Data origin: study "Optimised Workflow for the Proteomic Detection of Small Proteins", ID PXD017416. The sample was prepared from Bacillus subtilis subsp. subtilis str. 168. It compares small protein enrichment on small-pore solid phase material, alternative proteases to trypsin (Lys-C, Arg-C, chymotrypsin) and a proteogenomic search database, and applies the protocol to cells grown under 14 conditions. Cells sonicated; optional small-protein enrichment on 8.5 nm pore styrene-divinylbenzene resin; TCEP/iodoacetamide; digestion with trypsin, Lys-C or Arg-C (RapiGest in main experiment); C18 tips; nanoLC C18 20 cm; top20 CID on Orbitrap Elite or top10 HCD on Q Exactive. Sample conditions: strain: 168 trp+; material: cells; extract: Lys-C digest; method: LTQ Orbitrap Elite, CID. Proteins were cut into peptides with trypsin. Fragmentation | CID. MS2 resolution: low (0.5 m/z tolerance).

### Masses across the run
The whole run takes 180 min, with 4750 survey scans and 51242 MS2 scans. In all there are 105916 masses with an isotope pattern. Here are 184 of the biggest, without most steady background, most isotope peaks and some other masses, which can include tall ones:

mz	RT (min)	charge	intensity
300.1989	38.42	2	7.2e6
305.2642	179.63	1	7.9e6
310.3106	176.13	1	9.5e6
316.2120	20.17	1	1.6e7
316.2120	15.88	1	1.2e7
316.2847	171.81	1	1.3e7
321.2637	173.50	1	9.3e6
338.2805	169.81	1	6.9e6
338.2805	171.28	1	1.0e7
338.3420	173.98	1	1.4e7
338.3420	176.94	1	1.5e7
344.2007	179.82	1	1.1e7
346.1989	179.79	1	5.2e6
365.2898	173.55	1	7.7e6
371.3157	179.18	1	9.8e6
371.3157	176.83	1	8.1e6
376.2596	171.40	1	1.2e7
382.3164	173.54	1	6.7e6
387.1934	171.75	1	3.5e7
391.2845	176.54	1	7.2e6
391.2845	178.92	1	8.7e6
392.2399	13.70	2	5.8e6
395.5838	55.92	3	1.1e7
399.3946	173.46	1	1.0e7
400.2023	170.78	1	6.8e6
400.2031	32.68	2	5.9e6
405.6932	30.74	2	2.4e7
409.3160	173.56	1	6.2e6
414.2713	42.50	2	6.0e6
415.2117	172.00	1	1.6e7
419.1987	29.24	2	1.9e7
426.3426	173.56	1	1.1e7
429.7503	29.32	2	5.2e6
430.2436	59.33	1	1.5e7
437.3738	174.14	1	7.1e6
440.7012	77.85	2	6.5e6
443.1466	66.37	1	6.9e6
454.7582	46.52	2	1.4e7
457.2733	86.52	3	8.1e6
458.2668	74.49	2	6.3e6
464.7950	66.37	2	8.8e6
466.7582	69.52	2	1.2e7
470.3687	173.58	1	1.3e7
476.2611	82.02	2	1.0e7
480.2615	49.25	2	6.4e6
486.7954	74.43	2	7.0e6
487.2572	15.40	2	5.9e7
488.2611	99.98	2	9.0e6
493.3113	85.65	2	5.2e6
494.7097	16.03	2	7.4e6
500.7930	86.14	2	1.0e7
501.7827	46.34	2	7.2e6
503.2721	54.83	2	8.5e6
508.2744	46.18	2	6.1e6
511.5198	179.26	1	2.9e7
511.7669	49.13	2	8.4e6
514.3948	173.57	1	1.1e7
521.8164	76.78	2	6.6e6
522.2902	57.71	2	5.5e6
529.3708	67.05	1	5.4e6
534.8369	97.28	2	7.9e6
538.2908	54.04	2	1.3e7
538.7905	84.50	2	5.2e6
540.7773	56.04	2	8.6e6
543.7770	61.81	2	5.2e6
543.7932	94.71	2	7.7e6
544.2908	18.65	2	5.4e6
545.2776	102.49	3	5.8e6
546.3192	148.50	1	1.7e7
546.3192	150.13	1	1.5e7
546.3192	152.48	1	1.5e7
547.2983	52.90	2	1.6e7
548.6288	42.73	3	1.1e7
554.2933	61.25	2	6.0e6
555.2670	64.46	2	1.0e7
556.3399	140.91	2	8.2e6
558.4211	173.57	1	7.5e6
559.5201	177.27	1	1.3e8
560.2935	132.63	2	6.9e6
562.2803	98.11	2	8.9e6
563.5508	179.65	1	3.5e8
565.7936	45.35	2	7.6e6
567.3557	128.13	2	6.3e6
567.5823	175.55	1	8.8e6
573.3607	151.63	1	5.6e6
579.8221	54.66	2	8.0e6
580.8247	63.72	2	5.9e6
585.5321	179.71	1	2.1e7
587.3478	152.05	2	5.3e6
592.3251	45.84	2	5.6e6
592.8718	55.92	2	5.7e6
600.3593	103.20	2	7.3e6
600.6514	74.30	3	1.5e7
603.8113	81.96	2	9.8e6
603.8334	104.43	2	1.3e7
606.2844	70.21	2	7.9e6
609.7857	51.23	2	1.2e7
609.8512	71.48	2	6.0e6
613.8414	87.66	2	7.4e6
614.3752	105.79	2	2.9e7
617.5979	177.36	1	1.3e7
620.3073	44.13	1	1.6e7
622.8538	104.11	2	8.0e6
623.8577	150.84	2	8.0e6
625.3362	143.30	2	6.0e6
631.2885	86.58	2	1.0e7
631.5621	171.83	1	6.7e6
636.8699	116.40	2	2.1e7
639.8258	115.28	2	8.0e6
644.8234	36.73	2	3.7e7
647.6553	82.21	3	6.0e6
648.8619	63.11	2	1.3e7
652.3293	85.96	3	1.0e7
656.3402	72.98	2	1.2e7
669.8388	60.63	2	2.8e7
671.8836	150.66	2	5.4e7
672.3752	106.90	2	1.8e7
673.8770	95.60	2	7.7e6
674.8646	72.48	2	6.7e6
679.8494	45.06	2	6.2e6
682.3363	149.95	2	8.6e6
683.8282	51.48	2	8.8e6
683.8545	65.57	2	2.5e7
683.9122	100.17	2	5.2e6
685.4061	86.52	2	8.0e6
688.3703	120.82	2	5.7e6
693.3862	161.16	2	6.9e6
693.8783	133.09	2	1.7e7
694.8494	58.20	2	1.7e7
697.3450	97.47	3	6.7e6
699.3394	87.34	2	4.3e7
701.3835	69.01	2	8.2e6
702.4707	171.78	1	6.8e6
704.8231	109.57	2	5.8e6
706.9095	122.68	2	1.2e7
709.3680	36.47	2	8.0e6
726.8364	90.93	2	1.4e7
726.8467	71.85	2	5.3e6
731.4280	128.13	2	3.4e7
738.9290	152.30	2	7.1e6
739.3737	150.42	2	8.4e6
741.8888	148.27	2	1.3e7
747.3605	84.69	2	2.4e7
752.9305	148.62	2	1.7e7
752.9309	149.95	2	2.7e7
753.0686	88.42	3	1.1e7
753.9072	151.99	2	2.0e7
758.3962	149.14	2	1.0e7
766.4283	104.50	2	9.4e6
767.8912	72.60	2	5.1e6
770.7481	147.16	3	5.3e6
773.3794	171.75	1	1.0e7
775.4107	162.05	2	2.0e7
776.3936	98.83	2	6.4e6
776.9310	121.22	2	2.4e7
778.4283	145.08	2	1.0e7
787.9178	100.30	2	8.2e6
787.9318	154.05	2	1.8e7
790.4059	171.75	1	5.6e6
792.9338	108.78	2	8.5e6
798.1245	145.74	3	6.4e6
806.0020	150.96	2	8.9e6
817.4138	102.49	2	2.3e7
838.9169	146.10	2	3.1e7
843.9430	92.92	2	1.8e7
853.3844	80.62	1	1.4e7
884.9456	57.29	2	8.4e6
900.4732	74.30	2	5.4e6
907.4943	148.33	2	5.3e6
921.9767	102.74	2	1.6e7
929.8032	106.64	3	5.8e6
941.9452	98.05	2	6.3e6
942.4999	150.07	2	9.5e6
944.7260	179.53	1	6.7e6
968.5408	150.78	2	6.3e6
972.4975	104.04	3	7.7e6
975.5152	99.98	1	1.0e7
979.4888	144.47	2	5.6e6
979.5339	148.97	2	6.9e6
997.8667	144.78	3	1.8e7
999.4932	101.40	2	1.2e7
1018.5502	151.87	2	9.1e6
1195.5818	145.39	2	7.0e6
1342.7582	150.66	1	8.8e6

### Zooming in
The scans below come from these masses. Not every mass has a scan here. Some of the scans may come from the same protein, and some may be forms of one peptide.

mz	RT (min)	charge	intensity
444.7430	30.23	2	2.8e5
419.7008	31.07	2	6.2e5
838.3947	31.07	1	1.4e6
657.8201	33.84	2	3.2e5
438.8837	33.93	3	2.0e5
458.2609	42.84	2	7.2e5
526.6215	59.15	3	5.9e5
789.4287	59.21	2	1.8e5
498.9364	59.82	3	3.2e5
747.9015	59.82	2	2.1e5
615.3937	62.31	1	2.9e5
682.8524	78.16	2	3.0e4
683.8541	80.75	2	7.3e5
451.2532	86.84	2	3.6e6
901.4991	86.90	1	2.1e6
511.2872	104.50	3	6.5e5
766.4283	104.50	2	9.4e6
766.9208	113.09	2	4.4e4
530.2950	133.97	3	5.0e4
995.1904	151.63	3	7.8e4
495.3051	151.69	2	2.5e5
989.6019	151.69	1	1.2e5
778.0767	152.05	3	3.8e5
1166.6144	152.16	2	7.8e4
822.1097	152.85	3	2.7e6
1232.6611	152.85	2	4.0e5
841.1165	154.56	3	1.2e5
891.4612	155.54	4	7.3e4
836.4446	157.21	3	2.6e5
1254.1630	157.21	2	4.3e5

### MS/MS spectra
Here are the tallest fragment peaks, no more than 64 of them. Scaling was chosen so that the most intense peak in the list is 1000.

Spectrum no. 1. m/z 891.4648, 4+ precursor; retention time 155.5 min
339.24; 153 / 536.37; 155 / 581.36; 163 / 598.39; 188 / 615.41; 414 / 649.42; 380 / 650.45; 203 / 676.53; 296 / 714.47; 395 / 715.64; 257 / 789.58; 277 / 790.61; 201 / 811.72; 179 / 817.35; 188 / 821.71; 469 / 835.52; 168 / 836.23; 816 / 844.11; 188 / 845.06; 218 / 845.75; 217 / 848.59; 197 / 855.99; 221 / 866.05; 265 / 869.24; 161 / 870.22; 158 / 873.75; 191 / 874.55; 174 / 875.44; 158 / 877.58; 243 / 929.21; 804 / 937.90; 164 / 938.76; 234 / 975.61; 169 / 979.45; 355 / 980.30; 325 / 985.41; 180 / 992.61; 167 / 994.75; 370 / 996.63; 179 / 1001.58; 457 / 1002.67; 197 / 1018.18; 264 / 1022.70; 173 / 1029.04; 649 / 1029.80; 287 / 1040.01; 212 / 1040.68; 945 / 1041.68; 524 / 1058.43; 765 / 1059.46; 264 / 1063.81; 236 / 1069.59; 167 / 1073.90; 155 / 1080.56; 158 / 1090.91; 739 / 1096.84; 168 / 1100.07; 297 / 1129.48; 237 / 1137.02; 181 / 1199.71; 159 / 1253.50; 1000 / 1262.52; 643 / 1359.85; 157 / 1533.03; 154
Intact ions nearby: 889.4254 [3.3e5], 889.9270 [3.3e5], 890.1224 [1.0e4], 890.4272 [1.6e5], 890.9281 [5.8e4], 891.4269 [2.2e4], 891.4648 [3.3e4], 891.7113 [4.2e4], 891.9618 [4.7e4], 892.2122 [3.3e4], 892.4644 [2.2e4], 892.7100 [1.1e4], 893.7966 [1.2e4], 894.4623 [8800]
Interpretation: (carb)-ITVSNGVLNVPNNPIIPFIEGDGTGPDIWNAASK - less likely, 35% or something else - more likely than not, 65%
From: Isocitrate dehydrogenase [NADP] (icd, P39126), if the peptide is right
Explained peaks: 339.24 = b3-H2O, 598.39 = b6-NH3, 615.41 = b6, 676.53 = y6, 714.47 = b7, 789.58 = y7, 929.21 = y18-H2O++, 937.90 = y18++, 994.75 = y19++, 1001.58 = y9, 1002.67 = y9 isotope, 1022.70 = b10-H2O, 1040.68 = b10, 1041.68 = b10 isotope, 1058.43 = y10, 1059.46 = y10 isotope, 1253.50 = b24++, 1262.52 = y24++, 1359.85 = y26-H2O++

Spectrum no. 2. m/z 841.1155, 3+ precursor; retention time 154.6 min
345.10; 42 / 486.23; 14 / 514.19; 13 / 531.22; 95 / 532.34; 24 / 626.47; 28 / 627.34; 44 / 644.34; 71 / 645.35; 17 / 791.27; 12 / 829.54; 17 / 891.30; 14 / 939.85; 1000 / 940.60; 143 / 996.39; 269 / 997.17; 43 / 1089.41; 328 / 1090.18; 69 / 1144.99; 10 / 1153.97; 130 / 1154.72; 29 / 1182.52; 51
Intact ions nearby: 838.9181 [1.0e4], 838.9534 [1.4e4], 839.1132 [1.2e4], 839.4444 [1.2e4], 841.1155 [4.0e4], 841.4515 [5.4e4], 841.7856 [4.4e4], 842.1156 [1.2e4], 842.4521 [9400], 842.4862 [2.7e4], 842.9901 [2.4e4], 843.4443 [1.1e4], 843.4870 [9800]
Interpretation: (cam)-TGEWLPAETLDVIREYFIAIK - less likely, 35% or something else - more likely than not, 65%
From: Isocitrate dehydrogenase [NADP] (icd, P39126), if the peptide is right
Explained peaks: 345.10 = b3, 531.22 = b4, 532.34 = b4 isotope, 644.34 = b5, 645.35 = b5 isotope, 939.85 = y16++, 996.39 = y17++, 1089.41 = y18++, 1153.97 = y19++, 1182.52 = y20++

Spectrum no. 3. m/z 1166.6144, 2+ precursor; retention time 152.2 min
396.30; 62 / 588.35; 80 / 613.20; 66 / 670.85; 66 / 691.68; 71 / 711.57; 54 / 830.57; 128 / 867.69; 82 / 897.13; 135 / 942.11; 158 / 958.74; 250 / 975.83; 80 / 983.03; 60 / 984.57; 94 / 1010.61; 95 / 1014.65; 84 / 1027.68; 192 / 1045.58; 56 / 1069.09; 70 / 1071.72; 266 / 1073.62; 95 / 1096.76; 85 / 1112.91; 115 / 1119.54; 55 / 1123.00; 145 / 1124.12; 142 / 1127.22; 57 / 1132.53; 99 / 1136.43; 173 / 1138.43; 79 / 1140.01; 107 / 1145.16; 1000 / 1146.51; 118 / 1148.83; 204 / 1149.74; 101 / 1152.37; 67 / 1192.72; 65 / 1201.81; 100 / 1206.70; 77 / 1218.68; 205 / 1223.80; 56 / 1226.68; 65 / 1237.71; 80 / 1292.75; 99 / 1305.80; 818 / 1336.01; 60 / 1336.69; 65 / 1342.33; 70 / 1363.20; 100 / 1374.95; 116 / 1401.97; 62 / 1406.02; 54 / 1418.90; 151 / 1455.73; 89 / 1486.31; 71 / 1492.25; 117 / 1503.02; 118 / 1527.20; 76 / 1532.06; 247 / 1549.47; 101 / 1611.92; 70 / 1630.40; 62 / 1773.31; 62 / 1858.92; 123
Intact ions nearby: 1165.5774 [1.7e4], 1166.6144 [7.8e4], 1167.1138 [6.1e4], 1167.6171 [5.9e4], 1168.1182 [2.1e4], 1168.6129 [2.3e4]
Interpretation: (carb)-GSEEVQKLISFLQNELNVNK - less likely, 30% or GSEEVQK(carb)LISFLQNELNVNK - less likely, 10% or something else - about even, 60%
The fragments leave the site open.
From: Isocitrate dehydrogenase [NADP] (icd, P39126), if the peptide is right
Explained peaks for the first candidate: 830.57 = y7, 958.74 = y8, 1010.61 = b9-NH3, 1027.68 = b9, 1071.72 = y9, 1096.76 = b10-H2O, 1201.81 = y10-NH3, 1218.68 = y10, 1305.80 = y11, 1374.95 = b12, 1401.97 = y12-NH3, 1418.90 = y12, 1503.02 = b13, 1532.06 = y13, 1858.92 = b16

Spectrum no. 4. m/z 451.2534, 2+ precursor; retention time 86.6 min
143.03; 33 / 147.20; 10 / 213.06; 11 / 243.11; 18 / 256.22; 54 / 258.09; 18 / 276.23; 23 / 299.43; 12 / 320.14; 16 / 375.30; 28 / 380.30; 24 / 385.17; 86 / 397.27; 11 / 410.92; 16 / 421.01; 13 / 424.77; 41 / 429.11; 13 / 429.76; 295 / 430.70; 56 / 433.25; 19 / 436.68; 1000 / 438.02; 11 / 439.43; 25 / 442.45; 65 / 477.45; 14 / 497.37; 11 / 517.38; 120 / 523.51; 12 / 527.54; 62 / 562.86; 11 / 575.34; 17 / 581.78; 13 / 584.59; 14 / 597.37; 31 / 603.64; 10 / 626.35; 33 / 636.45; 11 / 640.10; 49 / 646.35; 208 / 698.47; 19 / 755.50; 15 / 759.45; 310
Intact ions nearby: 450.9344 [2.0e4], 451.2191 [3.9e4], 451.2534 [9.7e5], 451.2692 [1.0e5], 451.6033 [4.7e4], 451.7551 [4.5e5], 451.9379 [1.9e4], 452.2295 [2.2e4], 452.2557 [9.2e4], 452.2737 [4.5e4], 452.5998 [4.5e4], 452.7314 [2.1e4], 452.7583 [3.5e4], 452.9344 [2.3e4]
Interpretation: (carb)-VLEAAVEK - highly likely, 85% or something else - less likely, 15%
From: Isocitrate dehydrogenase [NADP] (icd, P39126)
Explained peaks: 143.03 = b1, 256.22 = b2, 276.23 = y2, 375.30 = y3, 380.30 = y7++, 385.17 = b3, 442.45 = parent-H2O++, 517.38 = y5, 626.35 = b6, 646.35 = y6, 759.45 = y7

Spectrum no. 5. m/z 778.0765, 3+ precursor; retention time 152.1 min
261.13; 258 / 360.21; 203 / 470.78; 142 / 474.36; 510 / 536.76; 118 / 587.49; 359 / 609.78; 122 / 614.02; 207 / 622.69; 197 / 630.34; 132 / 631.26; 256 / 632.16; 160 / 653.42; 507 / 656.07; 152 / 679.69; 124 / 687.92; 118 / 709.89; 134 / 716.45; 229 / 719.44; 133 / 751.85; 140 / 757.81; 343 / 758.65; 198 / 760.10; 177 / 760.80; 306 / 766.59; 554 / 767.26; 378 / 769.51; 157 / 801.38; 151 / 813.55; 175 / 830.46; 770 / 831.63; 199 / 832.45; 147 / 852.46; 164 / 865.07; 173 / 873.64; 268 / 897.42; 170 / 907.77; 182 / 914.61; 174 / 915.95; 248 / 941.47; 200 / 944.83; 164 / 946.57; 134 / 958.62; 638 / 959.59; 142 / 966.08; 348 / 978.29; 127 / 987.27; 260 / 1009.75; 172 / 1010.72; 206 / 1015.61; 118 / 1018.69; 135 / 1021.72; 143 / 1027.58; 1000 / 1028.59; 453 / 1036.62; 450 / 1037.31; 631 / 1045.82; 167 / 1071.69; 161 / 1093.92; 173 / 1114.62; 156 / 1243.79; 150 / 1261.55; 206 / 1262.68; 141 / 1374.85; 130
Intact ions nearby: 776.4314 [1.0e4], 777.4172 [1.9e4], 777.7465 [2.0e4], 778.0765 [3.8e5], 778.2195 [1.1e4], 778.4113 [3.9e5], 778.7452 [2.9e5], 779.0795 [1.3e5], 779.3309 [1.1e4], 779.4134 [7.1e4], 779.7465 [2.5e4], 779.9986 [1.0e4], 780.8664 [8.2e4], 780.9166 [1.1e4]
Interpretation: GSEEVQK(carb)LISFLQNELNVNK - highly likely, 90%
From: Isocitrate dehydrogenase [NADP] (icd, P39126)
Explained peaks: 261.13 = y2, 360.21 = y3, 474.36 = y4, 587.49 = y5, 609.78 = y10++, 630.34 = b6, 631.26 = b11++, 653.42 = y11++, 687.92 = b12++, 709.89 = y12++, 716.45 = y6, 751.85 = b13++, 766.59 = y13++, 801.38 = b7, 830.46 = y7, 831.63 = y7 isotope, 852.46 = y14++, 873.64 = b15++, 897.42 = b8-NH3, 914.61 = b8, 915.95 = y15++, 941.47 = y8-NH3, 958.62 = y8, 959.59 = y8 isotope, 987.27 = b17++, 1027.58 = b9, 1028.59 = b9 isotope, 1036.62 = b18++, 1071.69 = y9, 1093.92 = b19++, 1114.62 = b10, 1261.55 = b11, 1262.68 = b11 isotope, 1374.85 = b12

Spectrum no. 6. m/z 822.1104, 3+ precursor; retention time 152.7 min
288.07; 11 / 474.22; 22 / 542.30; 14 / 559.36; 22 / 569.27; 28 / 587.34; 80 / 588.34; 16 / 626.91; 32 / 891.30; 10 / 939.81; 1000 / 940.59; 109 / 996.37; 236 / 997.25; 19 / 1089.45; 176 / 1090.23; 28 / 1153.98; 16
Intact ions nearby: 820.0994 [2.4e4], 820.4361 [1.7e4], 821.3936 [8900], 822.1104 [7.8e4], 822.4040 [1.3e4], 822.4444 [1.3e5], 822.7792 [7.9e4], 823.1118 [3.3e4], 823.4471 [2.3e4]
Interpretation: TGEWLPAETLDVIREYFIAIK - highly likely, 90%
From: Isocitrate dehydrogenase [NADP] (icd, P39126)
Explained peaks: 288.07 = b3, 474.22 = b4, 559.36 = a5, 569.27 = b5-H2O, 587.34 = b5, 588.34 = b5 isotope, 939.81 = y16++, 996.37 = y17++, 1089.45 = y18++

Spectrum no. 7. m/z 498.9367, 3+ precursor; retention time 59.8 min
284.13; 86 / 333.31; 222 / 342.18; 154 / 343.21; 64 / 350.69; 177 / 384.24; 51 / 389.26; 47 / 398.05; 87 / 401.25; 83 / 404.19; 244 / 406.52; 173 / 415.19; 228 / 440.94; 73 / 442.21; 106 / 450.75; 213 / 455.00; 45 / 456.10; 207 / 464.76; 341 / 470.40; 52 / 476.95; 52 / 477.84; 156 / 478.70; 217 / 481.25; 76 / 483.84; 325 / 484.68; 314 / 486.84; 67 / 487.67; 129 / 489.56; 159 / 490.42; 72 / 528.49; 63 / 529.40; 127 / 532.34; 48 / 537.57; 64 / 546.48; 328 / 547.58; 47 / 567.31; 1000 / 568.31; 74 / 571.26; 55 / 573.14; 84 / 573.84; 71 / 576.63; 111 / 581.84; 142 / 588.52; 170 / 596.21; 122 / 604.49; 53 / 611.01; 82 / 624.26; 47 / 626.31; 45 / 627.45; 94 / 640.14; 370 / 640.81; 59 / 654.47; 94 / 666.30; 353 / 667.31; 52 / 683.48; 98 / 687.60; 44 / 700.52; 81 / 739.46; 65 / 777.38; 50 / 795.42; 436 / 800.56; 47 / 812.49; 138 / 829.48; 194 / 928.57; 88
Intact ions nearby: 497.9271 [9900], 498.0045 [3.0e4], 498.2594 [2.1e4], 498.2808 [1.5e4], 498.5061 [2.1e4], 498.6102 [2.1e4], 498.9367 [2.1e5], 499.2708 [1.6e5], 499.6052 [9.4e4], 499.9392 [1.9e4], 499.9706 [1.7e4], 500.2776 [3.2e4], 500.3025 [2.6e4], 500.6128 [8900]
Interpretation: KITWK(carb)EVYAGEK - highly likely, 90%
From: Isocitrate dehydrogenase [NADP] (icd, P39126)
Explained peaks: 284.13 = y5++, 333.31 = y3, 350.69 = b5++, 404.19 = y4, 415.19 = b6++, 464.76 = b7++, 483.84 = y8++, 529.40 = b4, 546.48 = b8++, 567.31 = y5, 568.31 = y5 isotope, 581.84 = b9++, 627.45 = y10++, 666.30 = y6, 667.31 = y6 isotope, 700.52 = b5, 795.42 = y7, 829.48 = b6, 928.57 = b7

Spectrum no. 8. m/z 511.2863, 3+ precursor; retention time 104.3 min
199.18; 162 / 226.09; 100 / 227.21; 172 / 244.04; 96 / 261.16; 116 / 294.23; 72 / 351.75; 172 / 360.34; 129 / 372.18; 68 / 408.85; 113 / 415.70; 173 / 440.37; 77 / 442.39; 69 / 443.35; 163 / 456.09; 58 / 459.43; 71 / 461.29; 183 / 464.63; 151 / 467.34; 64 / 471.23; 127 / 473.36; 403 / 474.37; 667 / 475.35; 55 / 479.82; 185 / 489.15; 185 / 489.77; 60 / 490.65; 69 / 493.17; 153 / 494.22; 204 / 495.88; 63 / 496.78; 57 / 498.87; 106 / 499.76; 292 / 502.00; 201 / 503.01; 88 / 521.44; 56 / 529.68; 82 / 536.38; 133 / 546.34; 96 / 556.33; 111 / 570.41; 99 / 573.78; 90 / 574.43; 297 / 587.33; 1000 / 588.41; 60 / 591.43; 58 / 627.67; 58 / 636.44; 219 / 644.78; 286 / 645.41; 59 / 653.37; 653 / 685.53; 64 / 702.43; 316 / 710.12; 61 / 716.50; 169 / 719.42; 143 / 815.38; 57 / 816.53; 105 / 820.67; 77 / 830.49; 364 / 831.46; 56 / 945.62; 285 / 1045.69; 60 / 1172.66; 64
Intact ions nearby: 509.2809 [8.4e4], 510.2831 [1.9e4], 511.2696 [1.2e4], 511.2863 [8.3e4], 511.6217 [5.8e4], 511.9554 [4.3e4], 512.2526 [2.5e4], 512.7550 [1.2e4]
Against scan 5, the neutral mass is about 800.37 Da lighter. Recurring here: scan 5's y2, y3, y4, y5, y6, y7, y11++ and y12++. Moved by the same mass, divided by the ion's charge: that scan's b9 to 227.21 (b2 here), b11 to 461.29 (b4 here), b12 to 574.43 (b5 here), b13++ to 351.75 (b6++ here), b15++ to 473.36 (b8++ here).
Interpretation: LISFLQNELNVNK - almost certain, 99%
From: Isocitrate dehydrogenase [NADP] (icd, P39126)
Explained peaks: 199.18 = a2, 227.21 = b2, 261.16 = y2, 294.23 = y5++, 351.75 = b6++, 360.34 = y3, 408.85 = b7++, 415.70 = y7++, 443.35 = b4-H2O, 461.29 = b4, 473.36 = b8++, 474.37 = y4, 475.35 = y4 isotope, 479.82 = y8++, 536.38 = y9++, 556.33 = b5-H2O, 570.41 = y5-NH3, 574.43 = b5, 587.33 = y5, 588.41 = y5 isotope, 636.44 = b11++, 653.37 = y11++, 702.43 = b6, 710.12 = y12++, 716.50 = y6, 816.53 = b7, 830.49 = y7, 831.46 = y7 isotope, 945.62 = b8, 1172.66 = b10

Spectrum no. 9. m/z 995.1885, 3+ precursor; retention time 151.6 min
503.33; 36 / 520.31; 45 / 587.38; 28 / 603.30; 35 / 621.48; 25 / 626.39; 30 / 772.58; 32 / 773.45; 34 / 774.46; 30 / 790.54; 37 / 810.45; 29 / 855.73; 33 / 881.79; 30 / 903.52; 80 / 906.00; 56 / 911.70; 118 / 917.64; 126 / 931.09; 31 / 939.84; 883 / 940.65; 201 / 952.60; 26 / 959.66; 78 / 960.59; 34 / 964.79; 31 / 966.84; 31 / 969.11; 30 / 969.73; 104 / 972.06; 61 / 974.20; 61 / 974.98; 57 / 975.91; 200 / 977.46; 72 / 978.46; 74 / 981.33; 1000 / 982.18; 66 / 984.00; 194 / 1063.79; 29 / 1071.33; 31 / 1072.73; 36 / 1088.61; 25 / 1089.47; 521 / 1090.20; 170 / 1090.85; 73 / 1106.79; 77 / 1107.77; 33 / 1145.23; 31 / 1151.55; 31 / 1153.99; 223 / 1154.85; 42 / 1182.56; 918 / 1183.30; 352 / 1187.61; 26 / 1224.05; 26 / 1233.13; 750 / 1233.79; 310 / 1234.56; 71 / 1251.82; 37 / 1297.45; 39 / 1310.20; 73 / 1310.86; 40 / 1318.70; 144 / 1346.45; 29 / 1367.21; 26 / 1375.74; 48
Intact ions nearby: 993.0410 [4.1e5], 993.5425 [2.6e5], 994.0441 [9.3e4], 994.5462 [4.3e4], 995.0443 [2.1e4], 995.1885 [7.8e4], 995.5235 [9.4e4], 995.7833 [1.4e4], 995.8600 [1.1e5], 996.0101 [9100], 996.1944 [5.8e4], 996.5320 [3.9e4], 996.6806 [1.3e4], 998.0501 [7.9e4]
Interpretation: (carb)-AYNKTGEWLPAETLDVIREYFIAIK - less likely, 30% or AYNK(carb)TGEWLPAETLDVIREYFIAIK - less likely, 10% or something else - about even, 60%
The fragments leave the site open.
From: Isocitrate dehydrogenase [NADP] (icd, P39126), if the peptide is right
Explained peaks for the first candidate: 603.30 = b5-H2O, 939.84 = y16++, 1089.47 = y18++ or b9-NH3, 1153.99 = y19++, 1182.56 = y20++, 1233.13 = y21++, 1233.79 = y10-H2O, 1251.82 = y10

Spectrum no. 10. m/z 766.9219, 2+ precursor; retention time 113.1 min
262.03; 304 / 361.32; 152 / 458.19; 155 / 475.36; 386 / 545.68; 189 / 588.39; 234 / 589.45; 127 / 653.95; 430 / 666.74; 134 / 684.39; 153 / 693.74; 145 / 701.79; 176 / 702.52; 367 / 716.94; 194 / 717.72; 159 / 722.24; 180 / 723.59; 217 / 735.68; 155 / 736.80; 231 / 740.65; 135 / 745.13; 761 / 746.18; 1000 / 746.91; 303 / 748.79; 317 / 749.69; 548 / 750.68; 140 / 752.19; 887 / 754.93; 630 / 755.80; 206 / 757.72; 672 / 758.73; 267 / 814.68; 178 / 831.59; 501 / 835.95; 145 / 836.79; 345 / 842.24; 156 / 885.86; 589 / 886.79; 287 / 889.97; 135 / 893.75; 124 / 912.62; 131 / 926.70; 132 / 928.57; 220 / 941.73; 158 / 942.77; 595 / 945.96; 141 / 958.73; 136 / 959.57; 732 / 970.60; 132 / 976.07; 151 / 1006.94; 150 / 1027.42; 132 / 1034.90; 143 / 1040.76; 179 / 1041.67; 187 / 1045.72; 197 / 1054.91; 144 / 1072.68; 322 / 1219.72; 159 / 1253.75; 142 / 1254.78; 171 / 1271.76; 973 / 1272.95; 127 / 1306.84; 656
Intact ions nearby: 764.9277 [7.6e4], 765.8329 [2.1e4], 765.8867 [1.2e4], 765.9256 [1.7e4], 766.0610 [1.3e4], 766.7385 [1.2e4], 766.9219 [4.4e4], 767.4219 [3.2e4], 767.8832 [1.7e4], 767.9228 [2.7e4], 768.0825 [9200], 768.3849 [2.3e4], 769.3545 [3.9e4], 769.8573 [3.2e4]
Interpretation: LISFLQNELNVN(deam)K - highly likely, 95%
From: Isocitrate dehydrogenase [NADP] (icd, P39126)
Explained peaks: 262.03 = y2, 361.32 = y3, 475.36 = y4, 588.39 = y5, 653.95 = y11++, 702.52 = b6, 757.72 = parent-H2O++, 831.59 = y7, 928.57 = b8-NH3, 959.57 = y8, 1040.76 = b9-H2O, 1041.67 = b9-NH3, 1072.68 = y9, 1219.72 = y10, 1253.75 = b11-H2O, 1254.78 = b11-NH3, 1271.76 = b11, 1272.95 = b11 isotope, 1306.84 = y11

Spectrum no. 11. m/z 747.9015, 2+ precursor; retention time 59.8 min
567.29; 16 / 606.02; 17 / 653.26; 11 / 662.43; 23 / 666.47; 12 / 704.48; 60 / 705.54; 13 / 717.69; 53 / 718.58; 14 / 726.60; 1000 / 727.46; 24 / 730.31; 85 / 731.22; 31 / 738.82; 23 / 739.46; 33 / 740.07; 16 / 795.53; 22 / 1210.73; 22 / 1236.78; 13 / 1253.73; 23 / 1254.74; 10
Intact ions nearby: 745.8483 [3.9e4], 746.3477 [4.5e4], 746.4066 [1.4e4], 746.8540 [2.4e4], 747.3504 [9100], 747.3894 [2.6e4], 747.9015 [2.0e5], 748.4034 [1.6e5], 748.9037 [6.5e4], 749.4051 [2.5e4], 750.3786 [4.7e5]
Interpretation: unassigned

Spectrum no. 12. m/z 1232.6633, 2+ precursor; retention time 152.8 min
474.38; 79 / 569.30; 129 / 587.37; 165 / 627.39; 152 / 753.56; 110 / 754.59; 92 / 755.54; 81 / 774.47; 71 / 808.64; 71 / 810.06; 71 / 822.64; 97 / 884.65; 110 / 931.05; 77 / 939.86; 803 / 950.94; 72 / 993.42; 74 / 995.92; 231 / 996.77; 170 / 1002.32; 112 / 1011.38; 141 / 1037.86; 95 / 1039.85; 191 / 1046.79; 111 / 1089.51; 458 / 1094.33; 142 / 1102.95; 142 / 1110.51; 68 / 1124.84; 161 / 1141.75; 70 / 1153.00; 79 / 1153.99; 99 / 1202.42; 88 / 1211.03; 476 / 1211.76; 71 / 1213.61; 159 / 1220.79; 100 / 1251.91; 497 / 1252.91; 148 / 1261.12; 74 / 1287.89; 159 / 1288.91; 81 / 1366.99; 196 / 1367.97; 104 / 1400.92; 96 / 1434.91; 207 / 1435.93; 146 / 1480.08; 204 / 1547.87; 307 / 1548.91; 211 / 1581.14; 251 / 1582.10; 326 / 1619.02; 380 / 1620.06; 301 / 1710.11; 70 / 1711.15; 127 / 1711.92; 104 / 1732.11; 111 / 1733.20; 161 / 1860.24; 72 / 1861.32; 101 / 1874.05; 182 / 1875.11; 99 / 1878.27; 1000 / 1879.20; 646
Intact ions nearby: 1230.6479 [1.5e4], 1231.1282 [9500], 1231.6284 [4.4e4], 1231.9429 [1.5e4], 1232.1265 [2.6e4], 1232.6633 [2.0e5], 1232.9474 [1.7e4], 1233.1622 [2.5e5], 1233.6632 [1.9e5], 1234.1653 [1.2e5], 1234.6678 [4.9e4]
The same neutral mass as scan 6, in a different charge state and at about the same time. The peaks in common include that scan's b4, b5, y16++ and y18++.
Interpretation: TGEWLPAETLDVIREYFIAIK - almost certain, 99%
From: Isocitrate dehydrogenase [NADP] (icd, P39126)
Explained peaks: 474.38 = b4, 587.37 = b5, 755.54 = b7, 884.65 = b8, 939.86 = y16++, 1011.38 = b17++, 1039.85 = y8, 1089.51 = y18++, 1153.00 = y9, 1153.99 = y19++, 1251.91 = y10, 1252.91 = y10 isotope, 1366.99 = y11, 1367.97 = y11 isotope, 1480.08 = y12, 1581.14 = y13, 1582.10 = b14, 1710.11 = y14, 1711.15 = b15, 1860.24 = y16-H2O, 1874.05 = b16, 1875.11 = b16 isotope, 1878.27 = y16, 1879.20 = y16 isotope

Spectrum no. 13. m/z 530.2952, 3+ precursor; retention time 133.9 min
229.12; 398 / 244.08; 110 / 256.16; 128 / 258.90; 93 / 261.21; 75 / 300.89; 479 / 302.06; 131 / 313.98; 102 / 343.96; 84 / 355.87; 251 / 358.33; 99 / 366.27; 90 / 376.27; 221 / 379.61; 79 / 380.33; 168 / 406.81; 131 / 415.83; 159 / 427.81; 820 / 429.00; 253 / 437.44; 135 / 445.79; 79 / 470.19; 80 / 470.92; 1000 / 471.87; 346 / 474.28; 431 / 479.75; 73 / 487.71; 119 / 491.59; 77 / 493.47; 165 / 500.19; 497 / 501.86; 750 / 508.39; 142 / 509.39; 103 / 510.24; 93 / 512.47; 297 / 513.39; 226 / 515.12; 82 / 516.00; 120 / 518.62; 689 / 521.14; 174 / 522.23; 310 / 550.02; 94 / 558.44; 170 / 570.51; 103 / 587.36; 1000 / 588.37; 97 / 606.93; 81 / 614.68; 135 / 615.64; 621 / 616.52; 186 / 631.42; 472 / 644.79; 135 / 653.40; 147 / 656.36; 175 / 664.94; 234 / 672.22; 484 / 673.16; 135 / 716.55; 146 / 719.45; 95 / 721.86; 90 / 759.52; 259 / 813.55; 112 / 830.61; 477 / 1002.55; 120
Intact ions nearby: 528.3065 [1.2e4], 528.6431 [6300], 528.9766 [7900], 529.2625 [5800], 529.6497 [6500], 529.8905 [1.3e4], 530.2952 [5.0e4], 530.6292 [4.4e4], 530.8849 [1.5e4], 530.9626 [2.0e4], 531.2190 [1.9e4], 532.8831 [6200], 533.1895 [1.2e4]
Compared with scan 8, the neutral mass is about 57.03 Da heavier. Shared peaks include scan 8's y2, y4, y5, y6, y7, y7++, y8++ and y11++. Moved by the same mass, divided by the ion's charge: scan 8's b5 to 631.42, b6 to 759.52, b6++ to 380.33, b7++ to 437.44, b8 to 1002.55.
Interpretation: (cam)-LISFLQNELNVNK - more likely than not, 70% or something else - less likely, 30%
From: Isocitrate dehydrogenase [NADP] (icd, P39126), if the peptide is right
Explained peaks: 256.16 = a2, 261.21 = y2, 380.33 = b6++, 415.83 = y7++, 437.44 = b7++, 474.28 = y4, 479.75 = y8++, 501.86 = b8++, 558.44 = b9++, 587.36 = y5, 588.37 = y5 isotope, 615.64 = b10++, 631.42 = b5, 653.40 = y11++, 664.94 = b11++, 716.55 = y6, 721.86 = b12++, 759.52 = b6, 830.61 = y7, 1002.55 = b8

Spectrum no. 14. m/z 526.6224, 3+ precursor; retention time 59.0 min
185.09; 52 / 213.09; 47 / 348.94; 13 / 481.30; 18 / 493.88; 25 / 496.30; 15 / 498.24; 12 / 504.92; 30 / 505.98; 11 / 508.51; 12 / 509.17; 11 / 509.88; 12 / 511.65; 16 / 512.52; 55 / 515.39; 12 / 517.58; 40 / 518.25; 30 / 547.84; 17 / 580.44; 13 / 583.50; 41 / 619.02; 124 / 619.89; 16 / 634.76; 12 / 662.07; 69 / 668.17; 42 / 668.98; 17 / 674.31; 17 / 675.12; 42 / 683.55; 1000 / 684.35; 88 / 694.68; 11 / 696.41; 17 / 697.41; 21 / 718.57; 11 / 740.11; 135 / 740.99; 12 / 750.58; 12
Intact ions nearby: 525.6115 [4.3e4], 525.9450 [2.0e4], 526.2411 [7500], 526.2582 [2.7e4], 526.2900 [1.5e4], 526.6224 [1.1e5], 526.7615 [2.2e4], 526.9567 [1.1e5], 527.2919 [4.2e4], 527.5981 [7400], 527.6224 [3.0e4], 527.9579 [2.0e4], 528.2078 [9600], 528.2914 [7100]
Interpretation: VLEAAVEK(carb)AYKGEK - less likely, 20% or VLEAAVEKAYKGEK(carb) - less likely, 10% or VLEAAVEKAYK(carb)GEK - less likely, 10% or something else - about even, 60%
The fragments leave the site open.
From: Isocitrate dehydrogenase [NADP] (icd, P39126), if the peptide is right
Explained peaks for the first candidate: 185.09 = a2, 213.09 = b2, 493.88 = y13+++, 619.02 = y11++, 683.55 = y12++, 740.11 = y13++

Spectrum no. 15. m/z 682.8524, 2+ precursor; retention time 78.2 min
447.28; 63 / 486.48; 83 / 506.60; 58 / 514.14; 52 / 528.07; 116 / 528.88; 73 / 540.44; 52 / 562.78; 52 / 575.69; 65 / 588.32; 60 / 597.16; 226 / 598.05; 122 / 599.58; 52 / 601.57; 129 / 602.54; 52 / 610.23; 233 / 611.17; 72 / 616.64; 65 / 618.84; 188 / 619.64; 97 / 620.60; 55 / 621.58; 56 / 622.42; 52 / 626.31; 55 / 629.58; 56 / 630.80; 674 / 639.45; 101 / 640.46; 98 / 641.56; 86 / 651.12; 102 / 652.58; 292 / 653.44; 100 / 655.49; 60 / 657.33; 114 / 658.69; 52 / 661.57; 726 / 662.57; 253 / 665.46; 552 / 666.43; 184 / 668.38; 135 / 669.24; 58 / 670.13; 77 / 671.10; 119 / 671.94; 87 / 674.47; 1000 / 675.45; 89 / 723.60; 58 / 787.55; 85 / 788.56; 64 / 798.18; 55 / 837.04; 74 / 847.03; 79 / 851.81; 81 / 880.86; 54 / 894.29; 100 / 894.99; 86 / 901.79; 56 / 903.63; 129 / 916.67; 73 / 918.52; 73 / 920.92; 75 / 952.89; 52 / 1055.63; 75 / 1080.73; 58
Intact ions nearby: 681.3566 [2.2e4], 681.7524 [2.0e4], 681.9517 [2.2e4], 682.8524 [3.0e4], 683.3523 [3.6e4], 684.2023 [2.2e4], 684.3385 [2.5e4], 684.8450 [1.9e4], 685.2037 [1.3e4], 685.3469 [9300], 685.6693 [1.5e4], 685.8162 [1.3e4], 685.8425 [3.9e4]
Interpretation: (carb)-ELYELARHYK - highly likely, 85% or something else - less likely, 15%
From: Transcription termination factor Rho (rho, Q03222)
Explained peaks: 447.28 = y3, 597.16 = y9++, 657.33 = y5-NH3, 674.47 = y5, 675.45 = y5 isotope, 787.55 = y6, 918.52 = b7, 1055.63 = b8

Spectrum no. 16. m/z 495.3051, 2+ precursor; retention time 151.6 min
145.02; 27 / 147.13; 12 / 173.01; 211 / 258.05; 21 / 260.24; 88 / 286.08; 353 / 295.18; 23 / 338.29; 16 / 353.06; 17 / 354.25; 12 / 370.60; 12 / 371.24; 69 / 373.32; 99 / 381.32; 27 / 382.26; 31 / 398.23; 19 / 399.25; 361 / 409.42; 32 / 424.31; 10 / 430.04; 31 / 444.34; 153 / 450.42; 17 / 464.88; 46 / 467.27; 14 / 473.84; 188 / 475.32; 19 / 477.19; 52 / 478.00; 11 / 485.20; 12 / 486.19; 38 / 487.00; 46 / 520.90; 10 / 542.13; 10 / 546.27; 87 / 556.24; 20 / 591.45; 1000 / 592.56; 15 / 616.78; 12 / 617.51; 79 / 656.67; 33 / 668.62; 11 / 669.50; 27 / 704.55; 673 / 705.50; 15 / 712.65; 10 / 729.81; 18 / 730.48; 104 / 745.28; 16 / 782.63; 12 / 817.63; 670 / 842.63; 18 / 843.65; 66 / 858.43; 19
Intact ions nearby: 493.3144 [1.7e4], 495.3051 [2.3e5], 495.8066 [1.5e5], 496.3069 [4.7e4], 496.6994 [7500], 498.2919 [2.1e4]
Interpretation: (carb)-ELIFAILK - highly likely, 90%
From: Transcription termination factor Rho (rho, Q03222)
Explained peaks: 145.02 = a1, 173.01 = b1, 258.05 = a2, 260.24 = y2, 286.08 = b2, 371.24 = a3, 373.32 = y3, 381.32 = b3-H2O, 382.26 = b3-NH3, 399.25 = b3, 409.42 = y7++, 444.34 = y4, 546.27 = b4, 591.45 = y5, 592.56 = y5 isotope, 617.51 = b5, 704.55 = y6, 705.50 = y6 isotope, 730.48 = b6, 817.63 = y7, 843.65 = b7

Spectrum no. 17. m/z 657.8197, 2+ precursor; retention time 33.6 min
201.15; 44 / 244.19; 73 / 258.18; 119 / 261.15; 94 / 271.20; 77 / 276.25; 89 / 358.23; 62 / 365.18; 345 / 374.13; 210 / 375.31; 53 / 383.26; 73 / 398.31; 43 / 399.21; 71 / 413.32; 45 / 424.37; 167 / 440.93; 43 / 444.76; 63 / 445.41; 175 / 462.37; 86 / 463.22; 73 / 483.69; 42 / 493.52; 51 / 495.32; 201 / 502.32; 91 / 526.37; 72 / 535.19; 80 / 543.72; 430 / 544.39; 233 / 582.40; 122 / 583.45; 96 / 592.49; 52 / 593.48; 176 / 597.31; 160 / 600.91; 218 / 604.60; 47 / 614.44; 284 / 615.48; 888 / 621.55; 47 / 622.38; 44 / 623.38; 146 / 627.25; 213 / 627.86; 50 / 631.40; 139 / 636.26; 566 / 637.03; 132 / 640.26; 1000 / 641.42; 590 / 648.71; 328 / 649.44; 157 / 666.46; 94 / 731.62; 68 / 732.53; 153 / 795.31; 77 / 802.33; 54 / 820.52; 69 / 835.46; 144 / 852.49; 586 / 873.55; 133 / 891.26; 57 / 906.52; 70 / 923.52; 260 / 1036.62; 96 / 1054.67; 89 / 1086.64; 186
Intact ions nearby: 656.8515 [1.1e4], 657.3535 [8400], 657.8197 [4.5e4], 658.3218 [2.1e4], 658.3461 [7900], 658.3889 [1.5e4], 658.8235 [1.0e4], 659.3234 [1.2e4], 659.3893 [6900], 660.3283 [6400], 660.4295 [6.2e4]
Interpretation: EVYAGEK(carb)AYNK - highly likely, 90%
From: Isocitrate dehydrogenase [NADP] (icd, P39126)
Explained peaks: 201.15 = a2, 244.19 = y2-NH3, 261.15 = y2, 398.31 = y6++, 424.37 = y3, 445.41 = b4-H2O, 462.37 = y8++, 495.32 = y4, 502.32 = b5-H2O, 543.72 = y9++, 593.48 = y10++, 631.40 = b6-H2O, 648.71 = parent-H2O++, 666.46 = y5, 820.52 = b7, 835.46 = y7-NH3, 852.49 = y7, 873.55 = b8-H2O, 906.52 = y8-NH3, 923.52 = y8, 1036.62 = b9-H2O, 1054.67 = b9, 1086.64 = y9

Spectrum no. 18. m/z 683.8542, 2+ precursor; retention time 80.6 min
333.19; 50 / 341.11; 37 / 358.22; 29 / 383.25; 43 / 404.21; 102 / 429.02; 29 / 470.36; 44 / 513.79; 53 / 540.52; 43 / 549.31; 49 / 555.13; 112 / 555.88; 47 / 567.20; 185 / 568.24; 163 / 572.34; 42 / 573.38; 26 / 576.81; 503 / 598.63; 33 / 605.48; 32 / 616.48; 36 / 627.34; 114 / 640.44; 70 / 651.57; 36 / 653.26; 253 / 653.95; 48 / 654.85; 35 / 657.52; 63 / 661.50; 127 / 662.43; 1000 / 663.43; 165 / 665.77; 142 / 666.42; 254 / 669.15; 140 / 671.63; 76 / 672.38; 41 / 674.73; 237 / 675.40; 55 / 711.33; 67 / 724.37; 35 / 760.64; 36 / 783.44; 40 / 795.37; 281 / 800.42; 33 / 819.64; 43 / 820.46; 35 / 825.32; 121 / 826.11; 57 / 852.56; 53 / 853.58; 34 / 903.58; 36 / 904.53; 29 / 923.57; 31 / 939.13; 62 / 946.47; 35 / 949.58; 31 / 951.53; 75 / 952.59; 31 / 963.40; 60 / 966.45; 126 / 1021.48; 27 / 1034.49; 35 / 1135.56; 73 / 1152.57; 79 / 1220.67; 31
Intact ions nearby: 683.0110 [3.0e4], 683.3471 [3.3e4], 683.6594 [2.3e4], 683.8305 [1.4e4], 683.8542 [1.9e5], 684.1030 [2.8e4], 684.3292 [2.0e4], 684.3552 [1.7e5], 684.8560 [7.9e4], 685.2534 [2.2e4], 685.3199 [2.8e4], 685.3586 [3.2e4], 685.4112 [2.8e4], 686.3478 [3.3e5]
Relative to scan 7, the neutral mass is about 128.09 Da lighter. Recurring here: scan 7's y3, y4, y5, y6, y7 and y10++. Moved by the same mass: that scan's b5 to 572.34 (b4 here), b7 to 800.42 (b6 here).
Interpretation: ITWK(carb)EVYAGEK - highly likely, 90%
From: Isocitrate dehydrogenase [NADP] (icd, P39126)
Explained peaks: 333.19 = y3, 383.25 = b3-H2O, 404.21 = y4, 549.31 = y5-H2O, 567.20 = y5, 572.34 = b4, 576.81 = y9++, 627.34 = y10++, 666.42 = y6, 674.73 = parent-H2O++, 783.44 = b6-NH3, 795.37 = y7, 800.42 = b6, 946.47 = b7-NH3, 963.40 = b7, 966.45 = y8, 1034.49 = b8, 1135.56 = y9-NH3, 1152.57 = y9, 1220.67 = b10

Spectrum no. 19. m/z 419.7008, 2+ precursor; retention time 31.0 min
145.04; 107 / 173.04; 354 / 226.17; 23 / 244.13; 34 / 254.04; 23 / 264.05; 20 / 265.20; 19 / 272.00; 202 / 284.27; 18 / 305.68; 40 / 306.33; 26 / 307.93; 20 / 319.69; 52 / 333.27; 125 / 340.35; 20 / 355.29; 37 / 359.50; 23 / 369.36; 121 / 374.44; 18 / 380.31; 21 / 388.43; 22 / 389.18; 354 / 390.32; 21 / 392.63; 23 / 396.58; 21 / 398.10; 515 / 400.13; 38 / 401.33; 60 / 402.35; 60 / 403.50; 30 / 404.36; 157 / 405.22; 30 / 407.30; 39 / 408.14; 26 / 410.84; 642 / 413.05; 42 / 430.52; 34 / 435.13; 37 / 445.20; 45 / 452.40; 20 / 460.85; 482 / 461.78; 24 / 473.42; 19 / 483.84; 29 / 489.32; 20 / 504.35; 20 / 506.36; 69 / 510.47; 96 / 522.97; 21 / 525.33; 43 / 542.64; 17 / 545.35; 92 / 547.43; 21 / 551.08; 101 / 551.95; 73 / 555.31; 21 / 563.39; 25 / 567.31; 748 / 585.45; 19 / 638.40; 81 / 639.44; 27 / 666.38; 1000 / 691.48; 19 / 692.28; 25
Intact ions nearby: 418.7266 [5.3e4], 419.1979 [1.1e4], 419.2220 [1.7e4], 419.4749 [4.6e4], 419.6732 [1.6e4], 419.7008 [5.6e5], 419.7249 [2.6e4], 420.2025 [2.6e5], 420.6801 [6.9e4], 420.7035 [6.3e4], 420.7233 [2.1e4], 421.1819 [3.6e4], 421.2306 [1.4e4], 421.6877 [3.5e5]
Compared with scan 18, this peptide measures about 528.31 Da lighter. Recurring here: scan 18's y3, y4, y5 and y6. Shifted by that mass: scan 18's b6 to 272.00 (b2 here), b7 to 435.13 (b3 here), b8 to 506.36 (b4 here), b10 to 692.28 (b6 here).
Interpretation: (carb)-EVYAGEK - highly likely, 90%
From: Isocitrate dehydrogenase [NADP] (icd, P39126)
Explained peaks: 145.04 = a1, 173.04 = b1, 244.13 = a2, 272.00 = b2, 333.27 = y3, 404.36 = y4, 405.22 = y4 isotope, 407.30 = a3, 410.84 = parent-H2O++, 435.13 = b3, 506.36 = b4, 545.35 = b5-H2O, 563.39 = b5, 567.31 = y5, 666.38 = y6, 692.28 = b6

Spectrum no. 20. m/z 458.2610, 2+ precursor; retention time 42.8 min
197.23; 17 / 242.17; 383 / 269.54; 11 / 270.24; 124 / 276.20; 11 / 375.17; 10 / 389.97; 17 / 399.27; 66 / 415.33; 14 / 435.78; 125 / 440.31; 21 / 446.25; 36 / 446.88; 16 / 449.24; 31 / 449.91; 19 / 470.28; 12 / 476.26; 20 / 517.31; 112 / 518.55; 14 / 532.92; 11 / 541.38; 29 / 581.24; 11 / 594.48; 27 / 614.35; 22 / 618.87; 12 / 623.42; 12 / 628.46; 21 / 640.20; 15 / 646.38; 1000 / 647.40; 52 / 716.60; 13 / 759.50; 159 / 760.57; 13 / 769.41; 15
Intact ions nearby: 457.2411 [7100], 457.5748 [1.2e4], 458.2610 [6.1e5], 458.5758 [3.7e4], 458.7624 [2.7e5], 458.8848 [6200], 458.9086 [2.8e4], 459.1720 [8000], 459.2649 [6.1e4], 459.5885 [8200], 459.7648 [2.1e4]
Relative to scan 4, this peptide measures about 14.02 Da heavier. The peaks in common include that scan's y5, y6 and y7. Shifted by that mass: that scan's b2 to 270.24, b3 to 399.27.
Interpretation: (cam)-VLEAAVEK - more likely than not, 80% or something else - less likely, 20%
From: Isocitrate dehydrogenase [NADP] (icd, P39126), if the peptide is right
Explained peaks: 242.17 = a2, 270.24 = b2, 399.27 = b3, 446.25 = y4, 449.24 = parent-H2O++, 517.31 = y5, 541.38 = b5, 628.46 = y6-H2O, 646.38 = y6, 647.40 = y6 isotope, 759.50 = y7, 760.57 = y7 isotope

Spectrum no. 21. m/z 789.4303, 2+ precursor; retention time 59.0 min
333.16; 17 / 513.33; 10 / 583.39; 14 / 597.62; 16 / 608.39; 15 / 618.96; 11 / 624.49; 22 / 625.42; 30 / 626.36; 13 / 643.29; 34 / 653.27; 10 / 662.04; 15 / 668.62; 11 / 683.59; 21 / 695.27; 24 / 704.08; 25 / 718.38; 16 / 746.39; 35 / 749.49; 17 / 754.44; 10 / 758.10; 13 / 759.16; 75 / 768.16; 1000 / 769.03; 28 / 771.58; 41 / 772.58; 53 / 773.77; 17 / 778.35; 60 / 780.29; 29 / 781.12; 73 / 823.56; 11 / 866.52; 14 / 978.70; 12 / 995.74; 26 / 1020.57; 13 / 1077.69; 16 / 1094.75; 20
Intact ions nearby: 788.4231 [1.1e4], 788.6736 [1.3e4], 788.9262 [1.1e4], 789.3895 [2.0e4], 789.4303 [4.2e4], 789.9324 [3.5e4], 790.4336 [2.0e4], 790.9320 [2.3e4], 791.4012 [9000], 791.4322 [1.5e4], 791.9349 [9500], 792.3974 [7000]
Interpretation: (carb)-VLEAAVEKAYKGEK - less likely, 30% or VLEAAVEK(carb)AYKGEK - less likely, 5% or something else - more likely than not, 65%
The fragments leave the site open.
From: Isocitrate dehydrogenase [NADP] (icd, P39126), if the peptide is right
Explained peaks for the first candidate: 624.49 = y5, 695.27 = y6, 780.29 = parent-H2O++

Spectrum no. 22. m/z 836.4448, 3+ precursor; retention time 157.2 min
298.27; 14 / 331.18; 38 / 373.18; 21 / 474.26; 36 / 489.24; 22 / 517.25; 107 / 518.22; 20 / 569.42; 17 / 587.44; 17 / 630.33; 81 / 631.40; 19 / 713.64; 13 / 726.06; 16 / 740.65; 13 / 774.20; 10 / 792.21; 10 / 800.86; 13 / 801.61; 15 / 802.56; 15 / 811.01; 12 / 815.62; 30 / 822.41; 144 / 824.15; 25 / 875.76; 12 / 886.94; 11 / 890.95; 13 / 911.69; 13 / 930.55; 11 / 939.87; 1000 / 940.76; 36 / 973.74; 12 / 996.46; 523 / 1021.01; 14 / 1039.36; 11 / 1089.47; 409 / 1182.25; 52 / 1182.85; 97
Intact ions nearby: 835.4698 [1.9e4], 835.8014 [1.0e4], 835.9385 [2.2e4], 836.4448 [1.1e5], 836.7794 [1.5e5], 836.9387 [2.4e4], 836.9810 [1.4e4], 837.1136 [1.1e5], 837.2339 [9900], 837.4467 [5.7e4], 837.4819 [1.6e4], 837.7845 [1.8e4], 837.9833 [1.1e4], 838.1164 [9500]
Interpretation: (carb)-TGEWLPAETLDVIREYFIAIK - less likely, 35% or something else - more likely than not, 65%
From: Isocitrate dehydrogenase [NADP] (icd, P39126), if the peptide is right
Explained peaks: 489.24 = a4, 517.25 = b4, 518.22 = b4 isotope, 630.33 = b5, 631.40 = b5 isotope, 939.87 = y16++, 996.46 = y17++, 1089.47 = y18++ or b18++, 1182.25 = y20++

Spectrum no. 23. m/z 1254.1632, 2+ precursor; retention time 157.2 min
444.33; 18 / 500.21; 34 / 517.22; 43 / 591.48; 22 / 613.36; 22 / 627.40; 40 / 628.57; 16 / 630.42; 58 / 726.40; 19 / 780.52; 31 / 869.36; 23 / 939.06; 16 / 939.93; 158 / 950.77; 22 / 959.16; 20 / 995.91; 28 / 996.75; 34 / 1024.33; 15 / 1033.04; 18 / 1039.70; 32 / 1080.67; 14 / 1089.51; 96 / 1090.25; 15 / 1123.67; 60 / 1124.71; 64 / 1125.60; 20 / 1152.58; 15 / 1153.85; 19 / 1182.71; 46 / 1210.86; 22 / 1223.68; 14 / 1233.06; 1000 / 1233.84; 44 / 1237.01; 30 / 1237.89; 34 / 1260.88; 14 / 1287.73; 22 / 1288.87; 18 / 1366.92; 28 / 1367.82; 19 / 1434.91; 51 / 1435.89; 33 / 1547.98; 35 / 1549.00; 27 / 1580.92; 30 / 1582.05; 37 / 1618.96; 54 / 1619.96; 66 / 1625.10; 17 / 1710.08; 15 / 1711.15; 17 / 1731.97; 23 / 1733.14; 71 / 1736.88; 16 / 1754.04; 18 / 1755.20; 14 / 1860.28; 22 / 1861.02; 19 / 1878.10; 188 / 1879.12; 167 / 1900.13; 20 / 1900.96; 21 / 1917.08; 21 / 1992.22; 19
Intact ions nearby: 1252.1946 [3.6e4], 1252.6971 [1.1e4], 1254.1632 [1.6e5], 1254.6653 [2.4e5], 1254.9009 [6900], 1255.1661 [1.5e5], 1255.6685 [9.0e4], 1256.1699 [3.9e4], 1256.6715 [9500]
Relative to scan 12, the neutral mass is about 43.00 Da heavier. Shared peaks include scan 12's y8, y11, y13, y16 and y16++. Moved by the same mass: that scan's b4 to 517.22, b5 to 630.42, b15 to 1754.04, b16 to 1917.08.
Interpretation: (carb)-TGEWLPAETLDVIREYFIAIK - more likely than not, 80% or something else - less likely, 20%
From: Isocitrate dehydrogenase [NADP] (icd, P39126), if the peptide is right
Explained peaks: 500.21 = b4-NH3, 517.22 = b4, 591.48 = y5, 613.36 = b5-NH3, 630.42 = b5, 780.52 = b7-H2O, 939.93 = y16++, 959.16 = b16++, 1039.70 = y8, 1089.51 = y18++ or b18++, 1123.67 = b10-H2O, 1366.92 = y11, 1367.82 = y11 isotope, 1580.92 = y13, 1754.04 = b15, 1755.20 = b15 isotope, 1860.28 = y16-H2O, 1878.10 = y16, 1879.12 = y16 isotope, 1900.13 = b16-NH3, 1900.96 = b16-NH3 isotope, 1917.08 = b16

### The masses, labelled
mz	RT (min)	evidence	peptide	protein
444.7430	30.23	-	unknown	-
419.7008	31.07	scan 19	(carb)-EVYAGEK	icd
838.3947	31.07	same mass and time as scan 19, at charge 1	(carb)-EVYAGEK	icd
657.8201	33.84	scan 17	EVYAGEK(carb)AYNK	icd
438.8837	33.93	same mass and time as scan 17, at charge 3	EVYAGEK(carb)AYNK	icd
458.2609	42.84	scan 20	(cam)-VLEAAVEK (uncertain)	icd, if the peptide is right
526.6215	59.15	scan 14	VLEAAVEK(carb)AYKGEK (only a guess)	icd, if the peptide is right
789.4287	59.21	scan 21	(carb)-VLEAAVEKAYKGEK (only a guess)	icd, if the peptide is right
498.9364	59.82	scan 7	KITWK(carb)EVYAGEK	icd
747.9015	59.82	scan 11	unknown	-
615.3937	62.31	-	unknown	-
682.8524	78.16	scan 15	(carb)-ELYELARHYK	rho
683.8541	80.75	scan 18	ITWK(carb)EVYAGEK	icd
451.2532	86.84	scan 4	(carb)-VLEAAVEK	icd
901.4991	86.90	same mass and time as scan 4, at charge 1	(carb)-VLEAAVEK	icd
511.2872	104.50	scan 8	LISFLQNELNVNK	icd
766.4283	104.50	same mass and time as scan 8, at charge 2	LISFLQNELNVNK	icd
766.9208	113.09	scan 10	LISFLQNELNVN(deam)K	icd
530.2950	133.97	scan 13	(cam)-LISFLQNELNVNK (uncertain)	icd, if the peptide is right
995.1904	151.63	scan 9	(carb)-AYNKTGEWLPAETLDVIREYFIAIK (only a guess)	icd, if the peptide is right
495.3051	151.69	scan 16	(carb)-ELIFAILK	rho
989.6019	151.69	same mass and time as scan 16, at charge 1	(carb)-ELIFAILK	rho
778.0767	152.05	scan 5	GSEEVQK(carb)LISFLQNELNVNK	icd
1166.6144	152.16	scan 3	(carb)-GSEEVQKLISFLQNELNVNK (only a guess)	icd, if the peptide is right
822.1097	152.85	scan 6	TGEWLPAETLDVIREYFIAIK	icd
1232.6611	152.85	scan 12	TGEWLPAETLDVIREYFIAIK	icd
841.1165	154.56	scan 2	(cam)-TGEWLPAETLDVIREYFIAIK (only a guess)	icd, if the peptide is right
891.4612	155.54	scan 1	(carb)-ITVSNGVLNVPNNPIIPFIEGDGTGPDIWNAASK (only a guess)	icd, if the peptide is right
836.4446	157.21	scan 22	(carb)-TGEWLPAETLDVIREYFIAIK (only a guess)	icd, if the peptide is right
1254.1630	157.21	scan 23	(carb)-TGEWLPAETLDVIREYFIAIK (uncertain)	icd, if the peptide is right

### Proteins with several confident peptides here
- Scans 4, 5, 6, 7, 8, 10, 12, 17, 18 and 19: 8 peptides of Isocitrate dehydrogenase [NADP] (icd, P39126). These scans cover residues 41-48, 55-91 and 159-178 of its 423 residues. Scans 1, 2, 3, 9, 13, 14, 20, 21, 22 and 23 may belong here too.
- Scans 15 and 16: 2 peptides of Transcription termination factor Rho (rho, Q03222). These scans cover residues 16-25 and 36-43 of its 427 residues.